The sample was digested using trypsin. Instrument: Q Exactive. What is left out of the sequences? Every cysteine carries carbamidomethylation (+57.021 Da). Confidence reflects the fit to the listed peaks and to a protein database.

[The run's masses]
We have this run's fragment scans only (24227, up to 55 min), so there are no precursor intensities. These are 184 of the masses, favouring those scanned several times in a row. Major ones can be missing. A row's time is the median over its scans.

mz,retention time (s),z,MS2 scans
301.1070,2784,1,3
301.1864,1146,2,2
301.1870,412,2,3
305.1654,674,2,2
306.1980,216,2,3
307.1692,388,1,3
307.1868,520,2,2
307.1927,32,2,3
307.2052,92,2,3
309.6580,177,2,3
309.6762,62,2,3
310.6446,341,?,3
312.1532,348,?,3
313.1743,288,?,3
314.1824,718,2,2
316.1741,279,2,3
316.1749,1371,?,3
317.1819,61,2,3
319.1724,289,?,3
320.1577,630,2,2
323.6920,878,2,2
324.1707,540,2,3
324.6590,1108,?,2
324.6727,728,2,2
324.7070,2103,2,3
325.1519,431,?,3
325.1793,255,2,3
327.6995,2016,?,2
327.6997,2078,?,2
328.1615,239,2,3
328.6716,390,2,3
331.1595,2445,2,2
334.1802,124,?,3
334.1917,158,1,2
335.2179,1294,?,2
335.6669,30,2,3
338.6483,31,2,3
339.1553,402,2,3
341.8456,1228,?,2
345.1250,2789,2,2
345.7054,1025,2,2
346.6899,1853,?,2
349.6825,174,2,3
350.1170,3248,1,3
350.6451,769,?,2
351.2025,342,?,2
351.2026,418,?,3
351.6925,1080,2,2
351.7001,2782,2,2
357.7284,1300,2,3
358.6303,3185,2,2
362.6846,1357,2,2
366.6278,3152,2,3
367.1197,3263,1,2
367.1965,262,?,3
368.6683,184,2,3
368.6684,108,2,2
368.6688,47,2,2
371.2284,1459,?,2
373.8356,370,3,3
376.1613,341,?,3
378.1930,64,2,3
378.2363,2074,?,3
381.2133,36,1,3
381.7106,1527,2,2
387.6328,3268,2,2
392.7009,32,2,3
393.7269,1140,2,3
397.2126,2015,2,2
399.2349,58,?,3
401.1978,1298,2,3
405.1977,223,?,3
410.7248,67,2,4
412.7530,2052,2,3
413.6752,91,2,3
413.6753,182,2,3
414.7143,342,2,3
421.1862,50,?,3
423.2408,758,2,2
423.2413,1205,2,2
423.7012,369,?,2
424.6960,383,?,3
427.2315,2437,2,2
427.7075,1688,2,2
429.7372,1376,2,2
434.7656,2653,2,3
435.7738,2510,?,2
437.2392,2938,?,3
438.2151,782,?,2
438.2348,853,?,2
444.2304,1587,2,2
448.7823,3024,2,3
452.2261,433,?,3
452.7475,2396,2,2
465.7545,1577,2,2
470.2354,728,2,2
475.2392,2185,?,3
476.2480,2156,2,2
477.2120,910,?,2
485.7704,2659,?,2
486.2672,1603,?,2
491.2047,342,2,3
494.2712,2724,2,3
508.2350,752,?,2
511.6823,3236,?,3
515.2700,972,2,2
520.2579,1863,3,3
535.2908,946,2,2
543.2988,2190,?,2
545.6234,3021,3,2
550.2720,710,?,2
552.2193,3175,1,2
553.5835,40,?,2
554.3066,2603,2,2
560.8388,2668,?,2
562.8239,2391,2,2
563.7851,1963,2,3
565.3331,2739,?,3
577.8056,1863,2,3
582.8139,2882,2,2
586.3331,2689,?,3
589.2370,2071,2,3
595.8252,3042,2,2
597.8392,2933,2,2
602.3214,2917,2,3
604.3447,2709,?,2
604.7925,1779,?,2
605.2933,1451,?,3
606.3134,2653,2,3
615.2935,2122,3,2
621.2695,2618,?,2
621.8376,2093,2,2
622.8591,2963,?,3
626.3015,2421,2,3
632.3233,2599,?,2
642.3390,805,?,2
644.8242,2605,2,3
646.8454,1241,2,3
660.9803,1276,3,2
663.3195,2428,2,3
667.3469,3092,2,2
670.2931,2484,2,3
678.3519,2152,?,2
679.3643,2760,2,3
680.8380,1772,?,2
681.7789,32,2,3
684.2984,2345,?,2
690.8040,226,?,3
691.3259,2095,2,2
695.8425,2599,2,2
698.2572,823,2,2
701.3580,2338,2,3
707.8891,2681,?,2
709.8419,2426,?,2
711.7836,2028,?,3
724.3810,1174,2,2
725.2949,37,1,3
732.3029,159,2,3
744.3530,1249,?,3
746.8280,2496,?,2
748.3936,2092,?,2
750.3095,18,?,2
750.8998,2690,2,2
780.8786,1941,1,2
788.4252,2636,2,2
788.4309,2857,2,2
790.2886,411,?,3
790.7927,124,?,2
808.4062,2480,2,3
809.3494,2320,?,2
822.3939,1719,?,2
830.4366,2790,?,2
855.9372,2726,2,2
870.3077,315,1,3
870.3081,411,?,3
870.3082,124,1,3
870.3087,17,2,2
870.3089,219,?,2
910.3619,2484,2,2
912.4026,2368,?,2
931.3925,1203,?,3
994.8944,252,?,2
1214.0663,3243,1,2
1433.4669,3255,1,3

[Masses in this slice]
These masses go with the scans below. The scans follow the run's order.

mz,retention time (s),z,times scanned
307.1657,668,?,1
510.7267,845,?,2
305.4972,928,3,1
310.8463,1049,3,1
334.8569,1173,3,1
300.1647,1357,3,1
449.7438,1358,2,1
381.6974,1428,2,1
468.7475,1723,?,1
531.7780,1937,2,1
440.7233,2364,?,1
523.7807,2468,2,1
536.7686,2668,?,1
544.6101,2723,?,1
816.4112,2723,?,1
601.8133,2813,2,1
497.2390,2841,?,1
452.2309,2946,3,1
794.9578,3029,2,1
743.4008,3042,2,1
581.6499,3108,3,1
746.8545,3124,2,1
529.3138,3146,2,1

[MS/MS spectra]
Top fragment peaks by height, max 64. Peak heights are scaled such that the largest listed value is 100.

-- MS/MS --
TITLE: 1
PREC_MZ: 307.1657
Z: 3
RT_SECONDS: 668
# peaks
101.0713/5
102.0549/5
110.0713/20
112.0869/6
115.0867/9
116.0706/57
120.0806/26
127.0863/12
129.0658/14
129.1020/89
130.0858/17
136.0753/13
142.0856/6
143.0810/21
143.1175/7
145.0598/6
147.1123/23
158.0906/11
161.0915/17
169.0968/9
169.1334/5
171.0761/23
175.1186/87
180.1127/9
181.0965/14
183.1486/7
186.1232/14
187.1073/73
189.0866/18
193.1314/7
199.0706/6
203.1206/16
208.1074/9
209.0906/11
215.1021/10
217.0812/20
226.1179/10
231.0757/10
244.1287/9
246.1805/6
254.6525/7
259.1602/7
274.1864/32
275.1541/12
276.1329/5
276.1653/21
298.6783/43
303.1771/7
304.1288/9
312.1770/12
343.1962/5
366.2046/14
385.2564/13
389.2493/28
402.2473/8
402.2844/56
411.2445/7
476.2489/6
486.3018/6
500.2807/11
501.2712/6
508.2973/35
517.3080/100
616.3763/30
Annotated peaks:
| m/z | ion |
|---|---|
| 175.1186 | y1 +R |
| 274.1864 | y2 +V |
| 402.2844 | y3 +K |
| 517.3080 | y4 +D |
| 259.1602 | y4^2 |
| 616.3763 | y5 +V |
| 366.2046 | y6^2 +D |
| 189.0866 | b2 +ST |
| 158.0906 | y1-NH3 |
| 385.2564 | y3-NH3 |
| 193.1314 | y3-NH3^2 |
| 500.2807 | y4-NH3 |
| 171.0761 | b2-H2O |
| 161.0915 | a2 |
| 343.1962 | internal-VDK |
| 112.0869 | imm(R-NH3) |
Rank 1: STDVDKVR
Confidence: confident

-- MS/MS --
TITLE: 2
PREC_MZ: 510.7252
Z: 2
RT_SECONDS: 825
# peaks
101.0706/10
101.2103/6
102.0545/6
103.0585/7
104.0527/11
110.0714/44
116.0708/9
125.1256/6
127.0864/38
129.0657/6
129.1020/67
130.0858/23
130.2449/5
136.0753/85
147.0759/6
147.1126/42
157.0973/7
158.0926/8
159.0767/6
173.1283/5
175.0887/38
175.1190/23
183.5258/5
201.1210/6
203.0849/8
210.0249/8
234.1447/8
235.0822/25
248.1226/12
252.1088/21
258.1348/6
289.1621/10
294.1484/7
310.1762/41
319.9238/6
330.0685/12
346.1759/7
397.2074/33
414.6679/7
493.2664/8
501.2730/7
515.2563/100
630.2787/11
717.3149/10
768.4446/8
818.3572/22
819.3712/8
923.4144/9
Annotated peaks:
| m/z | ion |
|---|---|
| 175.1190 | y1 +R |
| 289.1621 | y2 +N |
| 515.2563 | y4 +PE |
| 258.1348 | y4^2 |
| 630.2787 | y5 +D |
| 717.3149 | y6 +S |
| 818.3572 | y7 +T |
| 203.0849 | b2 +AM |
| 158.0926 | y1-NH3 |
| 175.0887 | a2 |
| 102.0545 | imm(E) |
| 104.0527 | imm(M) |
Rank 1: AMTSDPENR
Confidence: confident

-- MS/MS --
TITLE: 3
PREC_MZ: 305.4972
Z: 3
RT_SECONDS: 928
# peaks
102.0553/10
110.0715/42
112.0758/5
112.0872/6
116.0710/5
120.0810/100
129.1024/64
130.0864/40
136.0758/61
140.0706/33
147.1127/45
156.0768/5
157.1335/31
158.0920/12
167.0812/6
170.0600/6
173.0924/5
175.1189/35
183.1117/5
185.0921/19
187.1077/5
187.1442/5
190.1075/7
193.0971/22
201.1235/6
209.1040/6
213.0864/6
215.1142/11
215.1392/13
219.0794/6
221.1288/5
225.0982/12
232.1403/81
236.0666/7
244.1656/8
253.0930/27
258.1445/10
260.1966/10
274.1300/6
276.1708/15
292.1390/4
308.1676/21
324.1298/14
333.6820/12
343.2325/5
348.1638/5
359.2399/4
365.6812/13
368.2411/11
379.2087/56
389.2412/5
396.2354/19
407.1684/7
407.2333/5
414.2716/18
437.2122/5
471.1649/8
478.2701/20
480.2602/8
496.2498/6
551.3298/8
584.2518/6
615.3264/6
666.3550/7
Annotated peaks:
| m/z | ion |
|---|---|
| 147.1127 | y1 +K |
| 260.1966 | y2 +I |
| 407.2333 | y3 +M[Oxidation] |
| 478.2701 | y4 +A |
| 615.3264 | y5 +H |
| 308.1676 | y5^2 |
| 365.6812 | y6^2 +D |
| 437.2122 | b4 |
| 129.1024 | y1-H2O |
| 130.0864 | y1-NH3 |
| 343.2325 | y3-CH4SO |
| 414.2716 | y4-CH4SO |
| 551.3298 | y5-CH4SO |
| 276.1708 | y5-CH4SO^2 |
| 666.3550 | y6-CH4SO |
| 333.6820 | y6-CH4SO^2 |
| 157.1335 | a2 |
| 324.1298 | internal-DHA |
| 471.1649 | internal-DHAM[Oxidation] |
| 110.0715 | imm(H) |
Rank 1: ALDHAM[Oxidation]IK
Confidence: confident

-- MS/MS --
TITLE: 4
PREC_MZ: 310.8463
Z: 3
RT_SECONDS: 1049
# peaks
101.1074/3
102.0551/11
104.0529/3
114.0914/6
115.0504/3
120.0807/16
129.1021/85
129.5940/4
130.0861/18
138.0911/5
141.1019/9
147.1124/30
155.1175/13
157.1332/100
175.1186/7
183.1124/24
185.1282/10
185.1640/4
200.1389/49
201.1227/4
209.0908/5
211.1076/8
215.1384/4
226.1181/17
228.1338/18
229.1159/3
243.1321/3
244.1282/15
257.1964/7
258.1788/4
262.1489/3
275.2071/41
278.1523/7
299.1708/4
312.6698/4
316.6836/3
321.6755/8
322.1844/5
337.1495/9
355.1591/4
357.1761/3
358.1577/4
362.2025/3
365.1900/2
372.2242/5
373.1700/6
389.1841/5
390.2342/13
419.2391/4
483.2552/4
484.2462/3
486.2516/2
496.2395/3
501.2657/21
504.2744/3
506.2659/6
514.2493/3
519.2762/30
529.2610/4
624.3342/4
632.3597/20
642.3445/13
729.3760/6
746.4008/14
Annotated peaks:
| m/z | ion |
|---|---|
| 147.1124 | y1 +K |
| 275.2071 | y2 +K |
| 390.2342 | y3 +D |
| 519.2762 | y4 +E |
| 632.3597 | y5 +L |
| 316.6836 | y5^2 |
| 746.4008 | y6 +N |
| 185.1282 | b2 +AI |
| 299.1708 | b3 +N |
| 129.1021 | y1-H2O |
| 130.0861 | y1-NH3 |
| 257.1964 | y2-H2O |
| 258.1788 | y2-NH3 |
| 129.5940 | y2-NH3^2 |
| 372.2242 | y3-H2O |
| 501.2657 | y4-H2O |
| 729.3760 | y6-NH3 |
| 365.1900 | y6-NH3^2 |
| 157.1332 | a2 |
| 200.1389 | internal-IN-CO |
| 215.1384 | internal-LE-CO |
| 228.1338 | internal-IN |
| 243.1321 | internal-LE |
| 244.1282 | internal-DK |
| 355.1591 | internal-EDK-H2O |
| 357.1761 | internal-NLE |
| 358.1577 | internal-LED |
| 373.1700 | internal-EDK |
| 486.2516 | internal-LEDK |
| 101.1074 | imm(K) |
| 102.0551 | imm(E) |
Rank 1: AINLEDKK
Confidence: confident

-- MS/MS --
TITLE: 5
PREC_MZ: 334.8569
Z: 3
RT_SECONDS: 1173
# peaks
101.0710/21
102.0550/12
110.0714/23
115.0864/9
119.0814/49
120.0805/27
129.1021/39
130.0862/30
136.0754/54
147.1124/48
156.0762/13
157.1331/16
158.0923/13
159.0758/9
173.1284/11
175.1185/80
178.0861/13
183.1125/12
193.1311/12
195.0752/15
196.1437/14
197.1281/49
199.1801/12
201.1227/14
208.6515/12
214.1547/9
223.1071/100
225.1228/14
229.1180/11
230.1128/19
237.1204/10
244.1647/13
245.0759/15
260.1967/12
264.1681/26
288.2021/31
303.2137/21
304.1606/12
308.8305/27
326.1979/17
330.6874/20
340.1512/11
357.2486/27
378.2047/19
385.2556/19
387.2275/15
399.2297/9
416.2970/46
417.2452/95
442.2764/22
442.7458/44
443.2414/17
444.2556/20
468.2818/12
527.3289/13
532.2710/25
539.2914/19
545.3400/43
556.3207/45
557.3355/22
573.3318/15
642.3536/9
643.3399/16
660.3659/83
Annotated peaks:
| m/z | ion |
|---|---|
| 147.1124 | y1 +K |
| 303.2137 | y2 +R |
| 416.2970 | y3 +I |
| 208.6515 | y3^2 |
| 545.3400 | y4 +E |
| 660.3659 | y5 +D |
| 330.6874 | y5^2 |
| 387.2275 | y6^2 +L |
| 230.1128 | b2 +TQ |
| 129.1021 | y1-H2O |
| 130.0862 | y1-NH3 |
| 527.3289 | y4-H2O |
| 264.1681 | y4-H2O^2 |
| 642.3536 | y5-H2O |
| 643.3399 | y5-NH3 |
| 442.7458 | y7-NH3^2 |
| 101.0710 | imm(Q) |
| 102.0550 | imm(E) |
Rank 1: TQLDEIRK
Confidence: confident

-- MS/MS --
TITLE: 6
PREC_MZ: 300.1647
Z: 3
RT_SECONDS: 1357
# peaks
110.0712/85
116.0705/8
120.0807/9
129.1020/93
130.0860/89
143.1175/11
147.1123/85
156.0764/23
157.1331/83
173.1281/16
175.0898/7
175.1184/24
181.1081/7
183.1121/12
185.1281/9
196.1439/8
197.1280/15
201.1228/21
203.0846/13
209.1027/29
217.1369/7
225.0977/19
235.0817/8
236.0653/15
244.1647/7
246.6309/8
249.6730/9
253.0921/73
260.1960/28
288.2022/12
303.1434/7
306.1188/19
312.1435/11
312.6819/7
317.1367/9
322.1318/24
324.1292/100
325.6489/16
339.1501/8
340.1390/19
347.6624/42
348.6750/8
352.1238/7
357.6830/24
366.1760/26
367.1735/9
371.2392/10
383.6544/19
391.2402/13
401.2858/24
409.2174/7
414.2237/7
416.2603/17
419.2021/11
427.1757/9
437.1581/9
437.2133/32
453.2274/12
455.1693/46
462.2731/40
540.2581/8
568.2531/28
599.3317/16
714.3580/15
Relative to scan 3, the neutral mass is about 16.00 Da lighter. Shared peaks include scan 3's b4, y1 and y2. Moved by the same mass, divided by the ion's charge: scan 3's y3 to 391.2402, y4 to 462.2731, y5 to 599.3317, y6^2 to 357.6830.
Annotated peaks:
| m/z | ion |
|---|---|
| 147.1123 | y1 +K |
| 260.1960 | y2 +I |
| 391.2402 | y3 +M |
| 462.2731 | y4 +A |
| 599.3317 | y5 +H |
| 714.3580 | y6 +D |
| 357.6830 | y6^2 |
| 414.2237 | y7^2 +L |
| 185.1281 | b2 +AL |
| 437.2133 | b4 +DH |
| 129.1020 | y1-H2O |
| 130.0860 | y1-NH3 |
| 348.6750 | y6-H2O^2 |
| 419.2021 | b4-H2O |
| 157.1331 | a2 |
| 409.2174 | a4 |
| 324.1292 | internal-DHA |
| 366.1760 | internal-LDH |
| 453.2274 | internal-HAMI |
| 455.1693 | internal-DHAM |
| 110.0712 | imm(H) |
Rank 1: ALDHAMIK
Confidence: confident

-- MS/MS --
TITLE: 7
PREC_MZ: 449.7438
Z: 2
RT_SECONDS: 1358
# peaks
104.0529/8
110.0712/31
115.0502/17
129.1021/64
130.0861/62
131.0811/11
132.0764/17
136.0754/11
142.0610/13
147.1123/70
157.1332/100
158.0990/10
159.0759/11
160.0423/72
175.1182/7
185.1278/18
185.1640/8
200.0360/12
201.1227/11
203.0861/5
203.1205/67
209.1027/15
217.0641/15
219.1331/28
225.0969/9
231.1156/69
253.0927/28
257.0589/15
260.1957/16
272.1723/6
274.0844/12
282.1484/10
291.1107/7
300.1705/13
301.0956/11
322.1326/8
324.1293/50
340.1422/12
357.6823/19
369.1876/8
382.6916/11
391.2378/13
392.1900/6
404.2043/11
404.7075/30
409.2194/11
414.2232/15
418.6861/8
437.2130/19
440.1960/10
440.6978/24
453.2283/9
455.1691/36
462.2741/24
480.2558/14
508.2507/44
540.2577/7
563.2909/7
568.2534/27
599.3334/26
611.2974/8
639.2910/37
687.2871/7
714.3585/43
Same neutral mass as scan 6, in a different charge state and at about the same time. Recurring here: that scan's y1, y2, y3, y4, y5, y6, y6^2 and y7^2.
Annotated peaks:
| m/z | ion |
|---|---|
| 147.1123 | y1 +K |
| 260.1957 | y2 +I |
| 391.2378 | y3 +M |
| 462.2741 | y4 +A |
| 599.3334 | y5 +H |
| 300.1705 | y5^2 |
| 714.3585 | y6 +D |
| 357.6823 | y6^2 |
| 414.2232 | y7^2 +L |
| 185.1278 | b2 +AL |
| 437.2130 | b4 +DH |
| 508.2507 | b5 +A |
| 639.2910 | b6 +M |
| 129.1021 | y1-H2O |
| 130.0861 | y1-NH3 |
| 157.1332 | a2 |
| 409.2194 | a4 |
| 480.2558 | a5 |
| 611.2974 | a6 |
| 324.1293 | internal-DHA |
| 340.1422 | internal-HAM |
| 453.2283 | internal-HAMI |
| 455.1691 | internal-DHAM |
| 104.0529 | imm(M) |
| 110.0712 | imm(H) |
Rank 1: ALDHAMIK
Confidence: confident

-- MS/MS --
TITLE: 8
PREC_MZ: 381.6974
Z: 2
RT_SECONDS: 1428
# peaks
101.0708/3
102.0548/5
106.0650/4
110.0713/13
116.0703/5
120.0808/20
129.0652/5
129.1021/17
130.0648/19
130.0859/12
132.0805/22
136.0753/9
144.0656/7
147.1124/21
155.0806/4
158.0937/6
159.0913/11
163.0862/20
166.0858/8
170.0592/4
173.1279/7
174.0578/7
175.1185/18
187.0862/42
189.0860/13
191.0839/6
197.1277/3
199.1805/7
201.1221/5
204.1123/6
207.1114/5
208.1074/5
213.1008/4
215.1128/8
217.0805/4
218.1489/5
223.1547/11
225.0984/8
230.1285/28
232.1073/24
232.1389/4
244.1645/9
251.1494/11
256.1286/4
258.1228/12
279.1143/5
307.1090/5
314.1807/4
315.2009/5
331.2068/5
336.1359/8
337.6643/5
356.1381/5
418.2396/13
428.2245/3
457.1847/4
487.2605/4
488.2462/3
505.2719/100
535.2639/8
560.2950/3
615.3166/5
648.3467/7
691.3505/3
Annotated peaks:
| m/z | ion |
|---|---|
| 175.1185 | y1 +R |
| 232.1389 | y2 +G |
| 331.2068 | y3 +V |
| 418.2396 | y4 +S |
| 505.2719 | y5 +S |
| 691.3505 | y6 +W |
| 258.1228 | b2 +AW |
| 158.0937 | y1-NH3 |
| 215.1128 | y2-NH3 |
| 314.1807 | y3-NH3 |
| 487.2605 | y5-H2O |
| 488.2462 | y5-NH3 |
| 337.6643 | y6-NH3^2 |
| 230.1285 | a2 |
| 159.0913 | imm(W) |
Rank 1: AWSSVGR
Confidence: confident

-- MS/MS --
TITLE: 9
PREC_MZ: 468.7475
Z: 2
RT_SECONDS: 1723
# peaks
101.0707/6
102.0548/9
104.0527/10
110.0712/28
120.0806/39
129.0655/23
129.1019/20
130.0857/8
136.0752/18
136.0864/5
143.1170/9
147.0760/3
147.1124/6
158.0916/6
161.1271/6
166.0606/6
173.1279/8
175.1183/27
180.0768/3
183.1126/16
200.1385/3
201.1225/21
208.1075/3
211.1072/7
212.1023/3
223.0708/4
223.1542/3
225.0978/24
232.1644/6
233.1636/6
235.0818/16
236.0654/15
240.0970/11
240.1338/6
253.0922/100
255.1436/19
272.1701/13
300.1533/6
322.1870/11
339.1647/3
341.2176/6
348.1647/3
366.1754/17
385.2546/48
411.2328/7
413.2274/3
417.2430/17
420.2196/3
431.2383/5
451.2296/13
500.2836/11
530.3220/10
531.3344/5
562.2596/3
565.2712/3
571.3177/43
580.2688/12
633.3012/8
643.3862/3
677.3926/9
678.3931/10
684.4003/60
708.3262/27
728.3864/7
Annotated peaks:
| m/z | ion |
|---|---|
| 175.1183 | y1 +R |
| 272.1701 | y2 +P |
| 385.2546 | y3 +L |
| 500.2836 | y4 +D |
| 571.3177 | y5 +A |
| 684.4003 | y6 +L |
| 411.2328 | y7^2 +H |
| 253.0922 | b2 +DH |
| 366.1754 | b3 +L |
| 158.0916 | y1-NH3 |
| 255.1436 | y2-NH3 |
| 235.0818 | b2-H2O |
| 348.1647 | b3-H2O |
| 225.0978 | a2 |
| 300.1533 | internal-LAD |
| 322.1870 | internal-HLA |
| 110.0712 | imm(H) |
Rank 1: DHLADLPR
Confidence: confident

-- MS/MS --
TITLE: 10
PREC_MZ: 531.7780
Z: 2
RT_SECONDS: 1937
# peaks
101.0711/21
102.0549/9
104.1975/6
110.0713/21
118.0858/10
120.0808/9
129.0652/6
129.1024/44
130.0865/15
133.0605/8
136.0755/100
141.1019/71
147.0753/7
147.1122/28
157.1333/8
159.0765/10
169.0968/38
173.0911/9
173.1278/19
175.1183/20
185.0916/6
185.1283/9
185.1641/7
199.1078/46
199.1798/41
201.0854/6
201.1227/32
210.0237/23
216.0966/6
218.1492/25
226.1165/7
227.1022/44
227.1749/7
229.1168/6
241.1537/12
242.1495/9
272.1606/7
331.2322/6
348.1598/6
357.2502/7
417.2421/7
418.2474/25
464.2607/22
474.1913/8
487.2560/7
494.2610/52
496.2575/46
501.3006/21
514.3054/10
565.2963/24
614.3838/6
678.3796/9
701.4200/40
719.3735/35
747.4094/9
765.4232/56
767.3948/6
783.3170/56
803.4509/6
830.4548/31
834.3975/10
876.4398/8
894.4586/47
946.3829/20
Annotated peaks:
| m/z | ion |
|---|---|
| 147.1122 | y1 +K |
| 218.1492 | y2 +A |
| 331.2322 | y3 +L |
| 565.2963 | y5 +SM[Oxidation] |
| 678.3796 | y6 +I |
| 765.4232 | y7 +S |
| 894.4586 | y8 +E |
| 496.2575 | y9^2 +P |
| 169.0968 | b2 +AP |
| 129.1024 | y1-H2O |
| 130.0865 | y1-NH3 |
| 201.1227 | y2-NH3 |
| 501.3006 | y5-CH4SO |
| 614.3838 | y6-CH4SO |
| 701.4200 | y7-CH4SO |
| 747.4094 | y7-H2O |
| 830.4548 | y8-CH4SO |
| 876.4398 | y8-H2O |
| 464.2607 | y9-CH4SO^2 |
| 487.2560 | y9-H2O^2 |
| 141.1019 | a2 |
| 348.1598 | internal-ISM[Oxidation] |
| 102.0549 | imm(E) |
Rank 1: APESISM[Oxidation]LAK
Confidence: confident

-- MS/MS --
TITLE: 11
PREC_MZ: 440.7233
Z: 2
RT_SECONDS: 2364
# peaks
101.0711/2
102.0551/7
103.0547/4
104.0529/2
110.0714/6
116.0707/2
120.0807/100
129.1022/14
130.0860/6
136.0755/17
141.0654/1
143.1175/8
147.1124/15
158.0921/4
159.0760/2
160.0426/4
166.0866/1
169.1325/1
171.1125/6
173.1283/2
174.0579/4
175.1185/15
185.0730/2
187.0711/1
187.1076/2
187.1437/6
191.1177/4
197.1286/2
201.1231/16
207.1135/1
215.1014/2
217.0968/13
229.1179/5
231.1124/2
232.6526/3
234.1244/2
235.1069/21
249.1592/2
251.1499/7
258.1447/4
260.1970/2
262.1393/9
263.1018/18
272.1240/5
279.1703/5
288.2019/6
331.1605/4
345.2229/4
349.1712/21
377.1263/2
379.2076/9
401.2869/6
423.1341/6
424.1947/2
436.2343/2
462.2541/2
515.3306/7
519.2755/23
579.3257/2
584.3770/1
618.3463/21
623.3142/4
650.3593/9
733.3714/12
Annotated peaks:
| m/z | ion |
|---|---|
| 147.1124 | y1 +K |
| 262.1393 | y2 +D |
| 349.1712 | y3 +S |
| 462.2541 | y4 +L |
| 519.2755 | y5 +G |
| 618.3463 | y6 +V |
| 733.3714 | y7 +D |
| 263.1018 | b2 +FD |
| 129.1022 | y1-H2O |
| 130.0860 | y1-NH3 |
| 331.1605 | y3-H2O |
| 235.1069 | a2 |
| 143.1175 | internal-GL-CO |
| 171.1125 | internal-GL |
| 173.1283 | internal-LS-CO |
| 187.1076 | internal-DV-CO |
| 201.1231 | internal-LS |
| 215.1014 | internal-DV |
| 258.1447 | internal-GLS |
| 272.1240 | internal-DVG |
| 120.0807 | imm(F) |
Rank 1: FDVGLSDK
Confidence: confident

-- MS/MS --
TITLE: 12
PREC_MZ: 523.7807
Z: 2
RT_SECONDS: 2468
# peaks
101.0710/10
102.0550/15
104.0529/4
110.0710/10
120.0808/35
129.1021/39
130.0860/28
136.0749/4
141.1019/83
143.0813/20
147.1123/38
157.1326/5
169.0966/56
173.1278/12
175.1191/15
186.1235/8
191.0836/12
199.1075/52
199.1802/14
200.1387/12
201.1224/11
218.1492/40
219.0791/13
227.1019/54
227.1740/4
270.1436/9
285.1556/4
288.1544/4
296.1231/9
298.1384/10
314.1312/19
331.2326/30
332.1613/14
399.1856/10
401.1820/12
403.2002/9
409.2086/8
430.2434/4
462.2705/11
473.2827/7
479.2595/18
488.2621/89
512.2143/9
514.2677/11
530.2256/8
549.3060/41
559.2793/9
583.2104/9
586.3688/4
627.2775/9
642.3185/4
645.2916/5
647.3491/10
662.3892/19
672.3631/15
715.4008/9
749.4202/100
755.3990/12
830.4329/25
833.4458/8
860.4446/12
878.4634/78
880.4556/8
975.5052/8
Relative to scan 10, this peptide measures about 15.99 Da lighter. Recurring here: scan 10's b2, y1, y2 and y3. Shifted by that mass, divided by the ion's charge: scan 10's y5 to 549.3060, y6 to 662.3892, y7 to 749.4202, y8 to 878.4634, y9^2 to 488.2621.
Annotated peaks:
| m/z | ion |
|---|---|
| 147.1123 | y1 +K |
| 218.1492 | y2 +A |
| 331.2326 | y3 +L |
| 462.2705 | y4 +M |
| 549.3060 | y5 +S |
| 662.3892 | y6 +I |
| 749.4202 | y7 +S |
| 878.4634 | y8 +E |
| 488.2621 | y9^2 +P |
| 169.0966 | b2 +AP |
| 298.1384 | b3 +E |
| 129.1021 | y1-H2O |
| 130.0860 | y1-NH3 |
| 200.1387 | y2-H2O |
| 201.1224 | y2-NH3 |
| 860.4446 | y8-H2O |
| 479.2595 | y9-H2O^2 |
| 141.1019 | a2 |
| 270.1436 | a3 |
| 191.0836 | internal-SM-CO |
| 199.1075 | internal-PE-CO |
| 219.0791 | internal-SM |
| 227.1019 | internal-PE |
| 288.1544 | internal-SIS |
| 296.1231 | internal-PES-H2O |
| 314.1312 | internal-PES |
| 332.1613 | internal-ISM |
| 403.2002 | internal-SMLA |
| 645.2916 | internal-PESISM |
| 102.0550 | imm(E) |
| 104.0529 | imm(M) |
Rank 1: APESISMLAK
Confidence: confident

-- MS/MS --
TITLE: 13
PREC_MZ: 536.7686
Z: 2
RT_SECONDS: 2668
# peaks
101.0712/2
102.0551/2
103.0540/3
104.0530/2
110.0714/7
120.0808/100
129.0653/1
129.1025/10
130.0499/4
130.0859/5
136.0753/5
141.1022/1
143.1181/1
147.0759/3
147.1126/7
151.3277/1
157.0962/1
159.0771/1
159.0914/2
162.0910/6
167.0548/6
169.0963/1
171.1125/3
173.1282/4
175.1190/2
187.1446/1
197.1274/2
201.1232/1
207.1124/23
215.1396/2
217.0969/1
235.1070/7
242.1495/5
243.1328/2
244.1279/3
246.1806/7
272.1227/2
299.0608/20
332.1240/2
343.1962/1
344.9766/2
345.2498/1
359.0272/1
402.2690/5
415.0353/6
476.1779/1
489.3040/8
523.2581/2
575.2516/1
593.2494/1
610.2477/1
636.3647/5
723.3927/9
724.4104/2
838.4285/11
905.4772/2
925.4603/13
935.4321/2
Annotated peaks:
| m/z | ion |
|---|---|
| 147.1126 | y1 +K |
| 246.1806 | y2 +V |
| 345.2498 | y3 +V |
| 402.2690 | y4 +G |
| 489.3040 | y5 +S |
| 636.3647 | y6 +F |
| 723.3927 | y7 +S |
| 838.4285 | y8 +D |
| 925.4603 | y9 +S |
| 235.1070 | b2 +FS |
| 129.1025 | y1-H2O |
| 130.0859 | y1-NH3 |
| 217.0969 | b2-H2O |
| 332.1240 | b3-H2O |
| 207.1124 | a2 |
| 157.0962 | internal-GV |
| 244.1279 | internal-SGV |
| 343.1962 | internal-SGVV |
| 120.0808 | imm(F) |
Rank 1: FSDSFSGVVK
Confidence: confident

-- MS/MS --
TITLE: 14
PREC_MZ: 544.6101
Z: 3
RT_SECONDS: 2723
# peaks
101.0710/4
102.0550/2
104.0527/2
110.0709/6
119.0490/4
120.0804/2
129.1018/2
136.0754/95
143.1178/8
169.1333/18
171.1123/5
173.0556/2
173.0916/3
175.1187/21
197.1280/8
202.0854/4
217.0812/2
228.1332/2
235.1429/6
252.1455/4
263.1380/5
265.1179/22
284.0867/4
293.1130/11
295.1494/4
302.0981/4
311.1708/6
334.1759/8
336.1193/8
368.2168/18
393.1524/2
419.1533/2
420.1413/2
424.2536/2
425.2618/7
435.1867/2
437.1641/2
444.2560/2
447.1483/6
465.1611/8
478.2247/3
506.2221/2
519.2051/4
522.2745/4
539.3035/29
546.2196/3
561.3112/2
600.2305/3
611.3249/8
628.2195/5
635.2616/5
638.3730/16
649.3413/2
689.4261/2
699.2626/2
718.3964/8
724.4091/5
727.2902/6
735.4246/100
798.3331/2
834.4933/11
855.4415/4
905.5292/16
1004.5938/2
Annotated peaks:
| m/z | ion |
|---|---|
| 175.1187 | y1 +R |
| 425.2618 | y3 +IH |
| 539.3035 | y4 +N |
| 638.3730 | y5 +V |
| 735.4246 | y6 +P |
| 368.2168 | y6^2 |
| 834.4933 | y7 +V |
| 905.5292 | y8 +A |
| 1004.5938 | y9 +V |
| 293.1130 | b2 +YE |
| 465.1611 | b4 +GD |
| 628.2195 | b5 +Y |
| 727.2902 | b6 +V |
| 798.3331 | b7 +A |
| 295.1494 | y2-NH3 |
| 522.2745 | y4-NH3 |
| 718.3964 | y6-NH3 |
| 447.1483 | b4-H2O |
| 265.1179 | a2 |
| 437.1641 | a4 |
| 600.2305 | a5 |
| 143.1178 | internal-VA-CO |
| 169.1333 | internal-VP-CO |
| 171.1123 | internal-VA |
| 173.0556 | internal-GD |
| 197.1280 | internal-VP |
| 228.1332 | internal-NI |
| 235.1429 | internal-YV-CO |
| 263.1380 | internal-YV |
| 284.0867 | internal-EGD-H2O |
| 302.0981 | internal-EGD |
| 311.1708 | internal-PVN |
| 334.1759 | internal-YVA |
| 336.1193 | internal-GDY |
| 424.2536 | internal-PVNI |
| 435.1867 | internal-GDYV |
| 561.3112 | internal-PVNIH |
| 102.0550 | imm(E) |
| 110.0709 | imm(H) |
| 136.0754 | imm(Y) |
Rank 1: YEGDYVAVPVNIHR
Confidence: confident

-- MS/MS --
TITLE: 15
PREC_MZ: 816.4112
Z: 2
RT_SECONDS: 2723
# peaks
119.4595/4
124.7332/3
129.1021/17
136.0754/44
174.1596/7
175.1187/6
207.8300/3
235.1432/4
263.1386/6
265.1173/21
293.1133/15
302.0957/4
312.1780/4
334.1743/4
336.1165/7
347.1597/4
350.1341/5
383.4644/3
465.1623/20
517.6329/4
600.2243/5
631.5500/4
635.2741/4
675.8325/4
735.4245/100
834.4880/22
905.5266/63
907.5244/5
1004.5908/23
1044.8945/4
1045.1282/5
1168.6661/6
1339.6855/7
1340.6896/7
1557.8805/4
Same neutral mass as scan 14, at another charge and at about the same time. Recurring here: scan 14's b2, b4, y1, y6, y7, y8 and y9.
Annotated peaks:
| m/z | ion |
|---|---|
| 175.1187 | y1 +R |
| 312.1780 | y2 +H |
| 735.4245 | y6 |
| 834.4880 | y7 +V |
| 905.5266 | y8 +A |
| 1004.5908 | y9 +V |
| 1339.6855 | y12 +GDY |
| 293.1133 | b2 +YE |
| 350.1341 | b3 +G |
| 465.1623 | b4 +D |
| 265.1173 | a2 |
| 235.1432 | internal-YV-CO |
| 263.1386 | internal-YV |
| 302.0957 | internal-EGD |
| 334.1743 | internal-YVA |
| 336.1165 | internal-GDY |
| 136.0754 | imm(Y) |
| 1340.6896 | y12 13C |
Rank 1: YEGDYVAVPVNIHR
Confidence: confident

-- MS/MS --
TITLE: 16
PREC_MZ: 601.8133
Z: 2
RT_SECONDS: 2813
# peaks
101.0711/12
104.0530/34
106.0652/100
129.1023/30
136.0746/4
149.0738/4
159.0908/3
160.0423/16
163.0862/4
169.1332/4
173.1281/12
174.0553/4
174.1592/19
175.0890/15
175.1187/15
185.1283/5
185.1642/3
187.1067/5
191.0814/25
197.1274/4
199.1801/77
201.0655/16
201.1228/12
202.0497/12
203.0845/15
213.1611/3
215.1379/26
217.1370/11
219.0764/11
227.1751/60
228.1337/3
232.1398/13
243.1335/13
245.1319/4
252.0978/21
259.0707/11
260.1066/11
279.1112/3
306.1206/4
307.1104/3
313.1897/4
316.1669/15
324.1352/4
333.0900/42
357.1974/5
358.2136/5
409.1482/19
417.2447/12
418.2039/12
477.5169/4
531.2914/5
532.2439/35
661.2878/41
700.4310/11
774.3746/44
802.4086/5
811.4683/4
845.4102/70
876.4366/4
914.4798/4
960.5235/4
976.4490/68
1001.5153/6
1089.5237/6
Annotated peaks:
| m/z | ion |
|---|---|
| 175.1187 | y1 +R |
| 232.1398 | y2 +G |
| 418.2039 | y4 +GE |
| 532.2439 | y5 +N |
| 661.2878 | y6 +E |
| 774.3746 | y7 +L |
| 845.4102 | y8 +A |
| 976.4490 | y9 +M |
| 1089.5237 | y10 +L |
| 227.1751 | b2 +LL |
| 358.2136 | b3 +M |
| 199.1801 | a2 |
| 175.0890 | internal-MA-CO |
| 185.1283 | internal-AL |
| 203.0845 | internal-MA |
| 215.1379 | internal-LE-CO |
| 217.1370 | internal-LM-CO |
| 243.1335 | internal-LE |
| 245.1319 | internal-LM |
| 316.1669 | internal-LMA |
| 104.0530 | imm(M) |
Rank 1: LLMALENGEGR
Confidence: confident

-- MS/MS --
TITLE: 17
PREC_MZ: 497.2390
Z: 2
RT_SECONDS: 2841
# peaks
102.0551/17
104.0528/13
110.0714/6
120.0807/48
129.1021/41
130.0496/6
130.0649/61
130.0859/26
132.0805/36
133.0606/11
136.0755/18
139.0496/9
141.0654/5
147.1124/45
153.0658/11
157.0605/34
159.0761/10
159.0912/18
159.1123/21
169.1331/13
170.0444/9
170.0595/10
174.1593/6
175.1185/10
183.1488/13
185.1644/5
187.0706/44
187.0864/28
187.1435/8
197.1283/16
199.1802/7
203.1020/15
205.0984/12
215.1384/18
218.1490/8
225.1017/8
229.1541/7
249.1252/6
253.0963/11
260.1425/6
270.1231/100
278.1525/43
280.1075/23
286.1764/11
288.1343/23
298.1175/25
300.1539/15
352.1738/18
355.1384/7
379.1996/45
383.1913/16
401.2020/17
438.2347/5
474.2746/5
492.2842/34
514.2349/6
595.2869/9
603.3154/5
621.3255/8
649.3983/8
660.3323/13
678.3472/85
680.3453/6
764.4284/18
Annotated peaks:
| m/z | ion |
|---|---|
| 147.1124 | y1 +K |
| 278.1525 | y2 +M |
| 379.1996 | y3 +T |
| 492.2842 | y4 +L |
| 621.3255 | y5 +E |
| 678.3472 | y6 +G |
| 129.1021 | y1-H2O |
| 130.0859 | y1-NH3 |
| 260.1425 | y2-H2O |
| 474.2746 | y4-H2O |
| 603.3154 | y5-H2O |
| 660.3323 | y6-H2O |
| 298.1175 | b2-H2O |
| 355.1384 | b3-H2O |
| 102.0551 | a1 |
| 288.1343 | a2 |
| 300.1539 | internal-GEL |
| 401.2020 | internal-GELT |
| 104.0528 | imm(M) |
| 159.0912 | imm(W) |
Rank 1: EWGELTMK
Confidence: confident

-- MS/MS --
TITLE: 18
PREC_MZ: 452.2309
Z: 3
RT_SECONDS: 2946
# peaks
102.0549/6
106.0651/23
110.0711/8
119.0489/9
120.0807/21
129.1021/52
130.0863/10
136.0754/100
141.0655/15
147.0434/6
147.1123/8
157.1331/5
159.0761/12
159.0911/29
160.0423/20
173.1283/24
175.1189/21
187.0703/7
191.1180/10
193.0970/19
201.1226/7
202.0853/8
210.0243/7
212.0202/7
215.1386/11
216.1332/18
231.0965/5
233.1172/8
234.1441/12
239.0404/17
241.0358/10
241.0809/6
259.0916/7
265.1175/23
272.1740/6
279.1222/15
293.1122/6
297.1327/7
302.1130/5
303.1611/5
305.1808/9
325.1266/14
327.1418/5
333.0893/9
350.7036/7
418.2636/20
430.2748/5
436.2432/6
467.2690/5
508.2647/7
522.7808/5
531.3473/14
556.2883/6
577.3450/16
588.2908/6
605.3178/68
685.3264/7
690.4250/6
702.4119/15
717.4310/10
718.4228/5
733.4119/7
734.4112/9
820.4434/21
Annotated peaks:
| m/z | ion |
|---|---|
| 175.1189 | y1 +R |
| 508.2647 | y3 +FW |
| 605.3178 | y4 +P |
| 303.1611 | y4^2 |
| 733.4119 | y5 +K |
| 820.4434 | y6 +S |
| 467.2690 | y7^2 +L |
| 293.1122 | b2 +YE |
| 588.2908 | y4-NH3 |
| 522.7808 | y8-H2O^2 |
| 265.1175 | a2 |
| 102.0549 | imm(E) |
| 120.0807 | imm(F) |
| 136.0754 | imm(Y) |
| 159.0911 | imm(W) |
Rank 1: YEELSKPFWR
Confidence: confident

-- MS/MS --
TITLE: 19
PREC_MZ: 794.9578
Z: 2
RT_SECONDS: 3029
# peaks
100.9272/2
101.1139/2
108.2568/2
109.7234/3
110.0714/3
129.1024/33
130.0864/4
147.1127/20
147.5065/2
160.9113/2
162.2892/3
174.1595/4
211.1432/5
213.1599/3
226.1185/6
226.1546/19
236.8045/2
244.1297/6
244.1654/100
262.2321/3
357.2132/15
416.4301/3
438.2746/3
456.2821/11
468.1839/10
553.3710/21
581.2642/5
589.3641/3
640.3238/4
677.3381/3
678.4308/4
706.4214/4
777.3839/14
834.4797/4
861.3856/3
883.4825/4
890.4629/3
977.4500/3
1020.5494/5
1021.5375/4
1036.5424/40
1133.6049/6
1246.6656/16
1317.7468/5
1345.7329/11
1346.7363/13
Annotated peaks:
| m/z | ion |
|---|---|
| 147.1127 | y1 +K |
| 244.1654 | y2 +P |
| 553.3710 | y5 +PLV |
| 883.4825 | y9 |
| 1020.5494 | y10 +H |
| 244.1297 | b3 +GSV |
| 357.2132 | b4 +L |
| 456.2821 | b5 +V |
| 706.4214 | b7 +LH |
| 834.4797 | b9 +GA |
| 1036.5424 | b11 +SD |
| 1133.6049 | b12 +P |
| 1246.6656 | b13 +L |
| 1345.7329 | b14 +V |
| 129.1024 | y1-H2O |
| 130.0864 | y1-NH3 |
| 226.1546 | y2-H2O |
| 226.1185 | b3-H2O |
| 438.2746 | b5-H2O |
| 678.4308 | a7 |
| 1317.7468 | a14 |
| 211.1432 | internal-PL |
| 213.1599 | internal-VL |
| 110.0714 | imm(H) |
| 1346.7363 | b14 13C |
Rank 1: GSVLVLHGASDPLVPK
Confidence: confident

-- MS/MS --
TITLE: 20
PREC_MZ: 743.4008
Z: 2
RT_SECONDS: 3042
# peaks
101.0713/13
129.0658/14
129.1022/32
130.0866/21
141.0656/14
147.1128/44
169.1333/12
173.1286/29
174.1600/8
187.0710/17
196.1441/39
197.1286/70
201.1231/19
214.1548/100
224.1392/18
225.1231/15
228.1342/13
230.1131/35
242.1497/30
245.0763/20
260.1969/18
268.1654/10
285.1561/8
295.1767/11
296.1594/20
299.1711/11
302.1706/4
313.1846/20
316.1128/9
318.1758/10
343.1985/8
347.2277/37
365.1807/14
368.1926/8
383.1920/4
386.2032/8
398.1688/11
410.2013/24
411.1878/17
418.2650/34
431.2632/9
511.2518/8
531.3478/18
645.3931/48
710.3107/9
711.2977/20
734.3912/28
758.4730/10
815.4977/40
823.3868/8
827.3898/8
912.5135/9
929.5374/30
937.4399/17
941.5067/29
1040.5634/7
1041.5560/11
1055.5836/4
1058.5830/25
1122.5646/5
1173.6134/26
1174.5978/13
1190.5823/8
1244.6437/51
Annotated peaks:
| m/z | ion |
|---|---|
| 147.1128 | y1 +K |
| 260.1969 | y2 +I |
| 347.2277 | y3 +S |
| 418.2650 | y4 +A |
| 531.3478 | y5 +L |
| 645.3931 | y6 +N |
| 758.4730 | y7 +I |
| 815.4977 | y8 +G |
| 929.5374 | y9 +N |
| 1058.5830 | y10 +E |
| 1173.6134 | y11 +D |
| 1244.6437 | y12 +A |
| 242.1497 | b2 +QL |
| 313.1846 | b3 +A |
| 129.1022 | y1-H2O |
| 130.0866 | y1-NH3 |
| 912.5135 | y9-NH3 |
| 1040.5634 | y10-H2O |
| 1041.5560 | y10-NH3 |
| 224.1392 | b2-H2O |
| 225.1231 | b2-NH3 |
| 295.1767 | b3-H2O |
| 296.1594 | b3-NH3 |
| 410.2013 | b4-H2O |
| 411.1878 | b4-NH3 |
| 710.3107 | b7-H2O |
| 711.2977 | b7-NH3 |
| 823.3868 | b8-H2O |
| 937.4399 | b9-H2O |
| 101.0713 | a1 |
| 214.1548 | a2 |
| 734.3912 | p-H2O^2 |
| 173.1286 | internal-SI-CO |
| 187.0710 | internal-AD |
| 201.1231 | internal-SI |
| 228.1342 | internal-IN |
| 245.0763 | internal-DE |
| 285.1561 | internal-NGI |
| 299.1711 | internal-NLA |
| 316.1128 | internal-ADE |
| 386.2032 | internal-NLAS |
Rank 1: QLADENGINLASIK
Confidence: confident

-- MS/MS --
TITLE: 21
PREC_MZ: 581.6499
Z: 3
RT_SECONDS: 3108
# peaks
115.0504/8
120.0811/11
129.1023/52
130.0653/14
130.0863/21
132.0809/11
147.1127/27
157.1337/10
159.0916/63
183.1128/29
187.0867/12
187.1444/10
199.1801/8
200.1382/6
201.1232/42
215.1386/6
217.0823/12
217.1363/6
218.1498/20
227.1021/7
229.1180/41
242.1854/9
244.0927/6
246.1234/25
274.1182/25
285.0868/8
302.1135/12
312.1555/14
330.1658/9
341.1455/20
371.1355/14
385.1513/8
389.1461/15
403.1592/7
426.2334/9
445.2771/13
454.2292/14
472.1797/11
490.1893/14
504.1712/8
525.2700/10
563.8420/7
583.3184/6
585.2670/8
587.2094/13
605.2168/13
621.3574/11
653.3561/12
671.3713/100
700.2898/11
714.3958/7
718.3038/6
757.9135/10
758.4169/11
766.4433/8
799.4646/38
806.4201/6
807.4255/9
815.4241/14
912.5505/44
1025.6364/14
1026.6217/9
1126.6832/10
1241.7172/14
Annotated peaks: nothing assigned
Rank 1: unassigned

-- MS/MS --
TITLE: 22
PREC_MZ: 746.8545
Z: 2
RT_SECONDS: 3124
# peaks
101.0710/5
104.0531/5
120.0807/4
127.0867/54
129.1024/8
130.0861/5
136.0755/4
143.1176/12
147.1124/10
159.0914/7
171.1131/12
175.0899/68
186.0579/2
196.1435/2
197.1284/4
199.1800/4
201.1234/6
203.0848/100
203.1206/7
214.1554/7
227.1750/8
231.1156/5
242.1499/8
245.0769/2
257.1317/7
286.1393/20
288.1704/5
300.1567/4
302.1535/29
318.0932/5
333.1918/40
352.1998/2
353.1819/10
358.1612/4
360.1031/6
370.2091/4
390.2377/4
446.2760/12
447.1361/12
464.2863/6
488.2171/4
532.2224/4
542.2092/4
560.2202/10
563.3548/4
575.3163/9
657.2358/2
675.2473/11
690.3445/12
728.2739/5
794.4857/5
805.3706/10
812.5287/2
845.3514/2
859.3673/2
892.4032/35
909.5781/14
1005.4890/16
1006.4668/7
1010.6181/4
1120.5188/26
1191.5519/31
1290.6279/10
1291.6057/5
Annotated peaks:
| m/z | ion |
|---|---|
| 147.1124 | y1 +K |
| 333.1918 | y2 +W |
| 446.2760 | y3 +I |
| 575.3163 | y4 +E |
| 690.3445 | y5 +D |
| 805.3706 | y6 +D |
| 892.4032 | y7 +S |
| 1005.4890 | y8 +L |
| 1120.5188 | y9 +D |
| 1191.5519 | y10 +A |
| 1290.6279 | y11 +V |
| 203.0848 | b2 +AM |
| 302.1535 | b3 +V |
| 488.2171 | b5 +AD |
| 129.1024 | y1-H2O |
| 130.0861 | y1-NH3 |
| 175.0899 | a2 |
| 143.1176 | internal-VA-CO |
| 171.1131 | internal-VA |
| 201.1234 | internal-LS |
| 203.1206 | internal-MV-CO |
| 231.1156 | internal-MV |
| 245.0769 | internal-DE |
| 286.1393 | internal-VAD |
| 300.1567 | internal-ADL |
| 318.0932 | internal-SDD |
| 358.1612 | internal-DEI |
| 360.1031 | internal-DDE |
| 447.1361 | internal-SDDE |
| 104.0531 | imm(M) |
| 159.0914 | imm(W) |
Rank 1: AMVADLSDDEIWK
Confidence: confident

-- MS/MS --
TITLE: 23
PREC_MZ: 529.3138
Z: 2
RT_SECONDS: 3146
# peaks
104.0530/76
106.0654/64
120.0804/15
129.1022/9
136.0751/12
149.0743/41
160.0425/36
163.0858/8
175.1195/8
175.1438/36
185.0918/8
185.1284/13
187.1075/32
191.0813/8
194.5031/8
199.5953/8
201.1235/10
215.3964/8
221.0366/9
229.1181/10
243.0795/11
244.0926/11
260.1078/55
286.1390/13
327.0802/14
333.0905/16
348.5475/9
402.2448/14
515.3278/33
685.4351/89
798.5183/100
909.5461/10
Annotated peaks:
| m/z | ion |
|---|---|
| 175.1195 | y1 +R |
| 402.2448 | y4 +GLG |
| 515.3278 | y5 +I |
| 685.4351 | y7 +GI |
| 798.5183 | y8 +L |
| 260.1078 | b2 +MQ |
| 909.5461 | y9-NH3 |
| 243.0795 | b2-NH3 |
| 104.0530 | imm(M) |
Rank 1: MQLGIIGLGR
Confidence: fairly confident

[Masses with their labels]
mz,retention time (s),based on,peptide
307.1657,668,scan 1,STDVDKVR
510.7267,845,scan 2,AMTSDPENR
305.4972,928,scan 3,ALDHAM[Oxidation]IK
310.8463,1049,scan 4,AINLEDKK
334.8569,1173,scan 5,TQLDEIRK
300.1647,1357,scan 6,ALDHAMIK
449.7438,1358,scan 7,ALDHAMIK
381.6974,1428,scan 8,AWSSVGR
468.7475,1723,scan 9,DHLADLPR
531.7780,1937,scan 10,APESISM[Oxidation]LAK
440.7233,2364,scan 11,FDVGLSDK
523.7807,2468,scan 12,APESISMLAK
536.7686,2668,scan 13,FSDSFSGVVK
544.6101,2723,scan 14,YEGDYVAVPVNIHR
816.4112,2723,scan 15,YEGDYVAVPVNIHR
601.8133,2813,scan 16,LLMALENGEGR
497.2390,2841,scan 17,EWGELTMK
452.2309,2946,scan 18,YEELSKPFWR
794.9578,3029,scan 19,GSVLVLHGASDPLVPK
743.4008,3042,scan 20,QLADENGINLASIK
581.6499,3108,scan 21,unassigned
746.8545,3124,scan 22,AMVADLSDDEIWK
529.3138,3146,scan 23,MQLGIIGLGR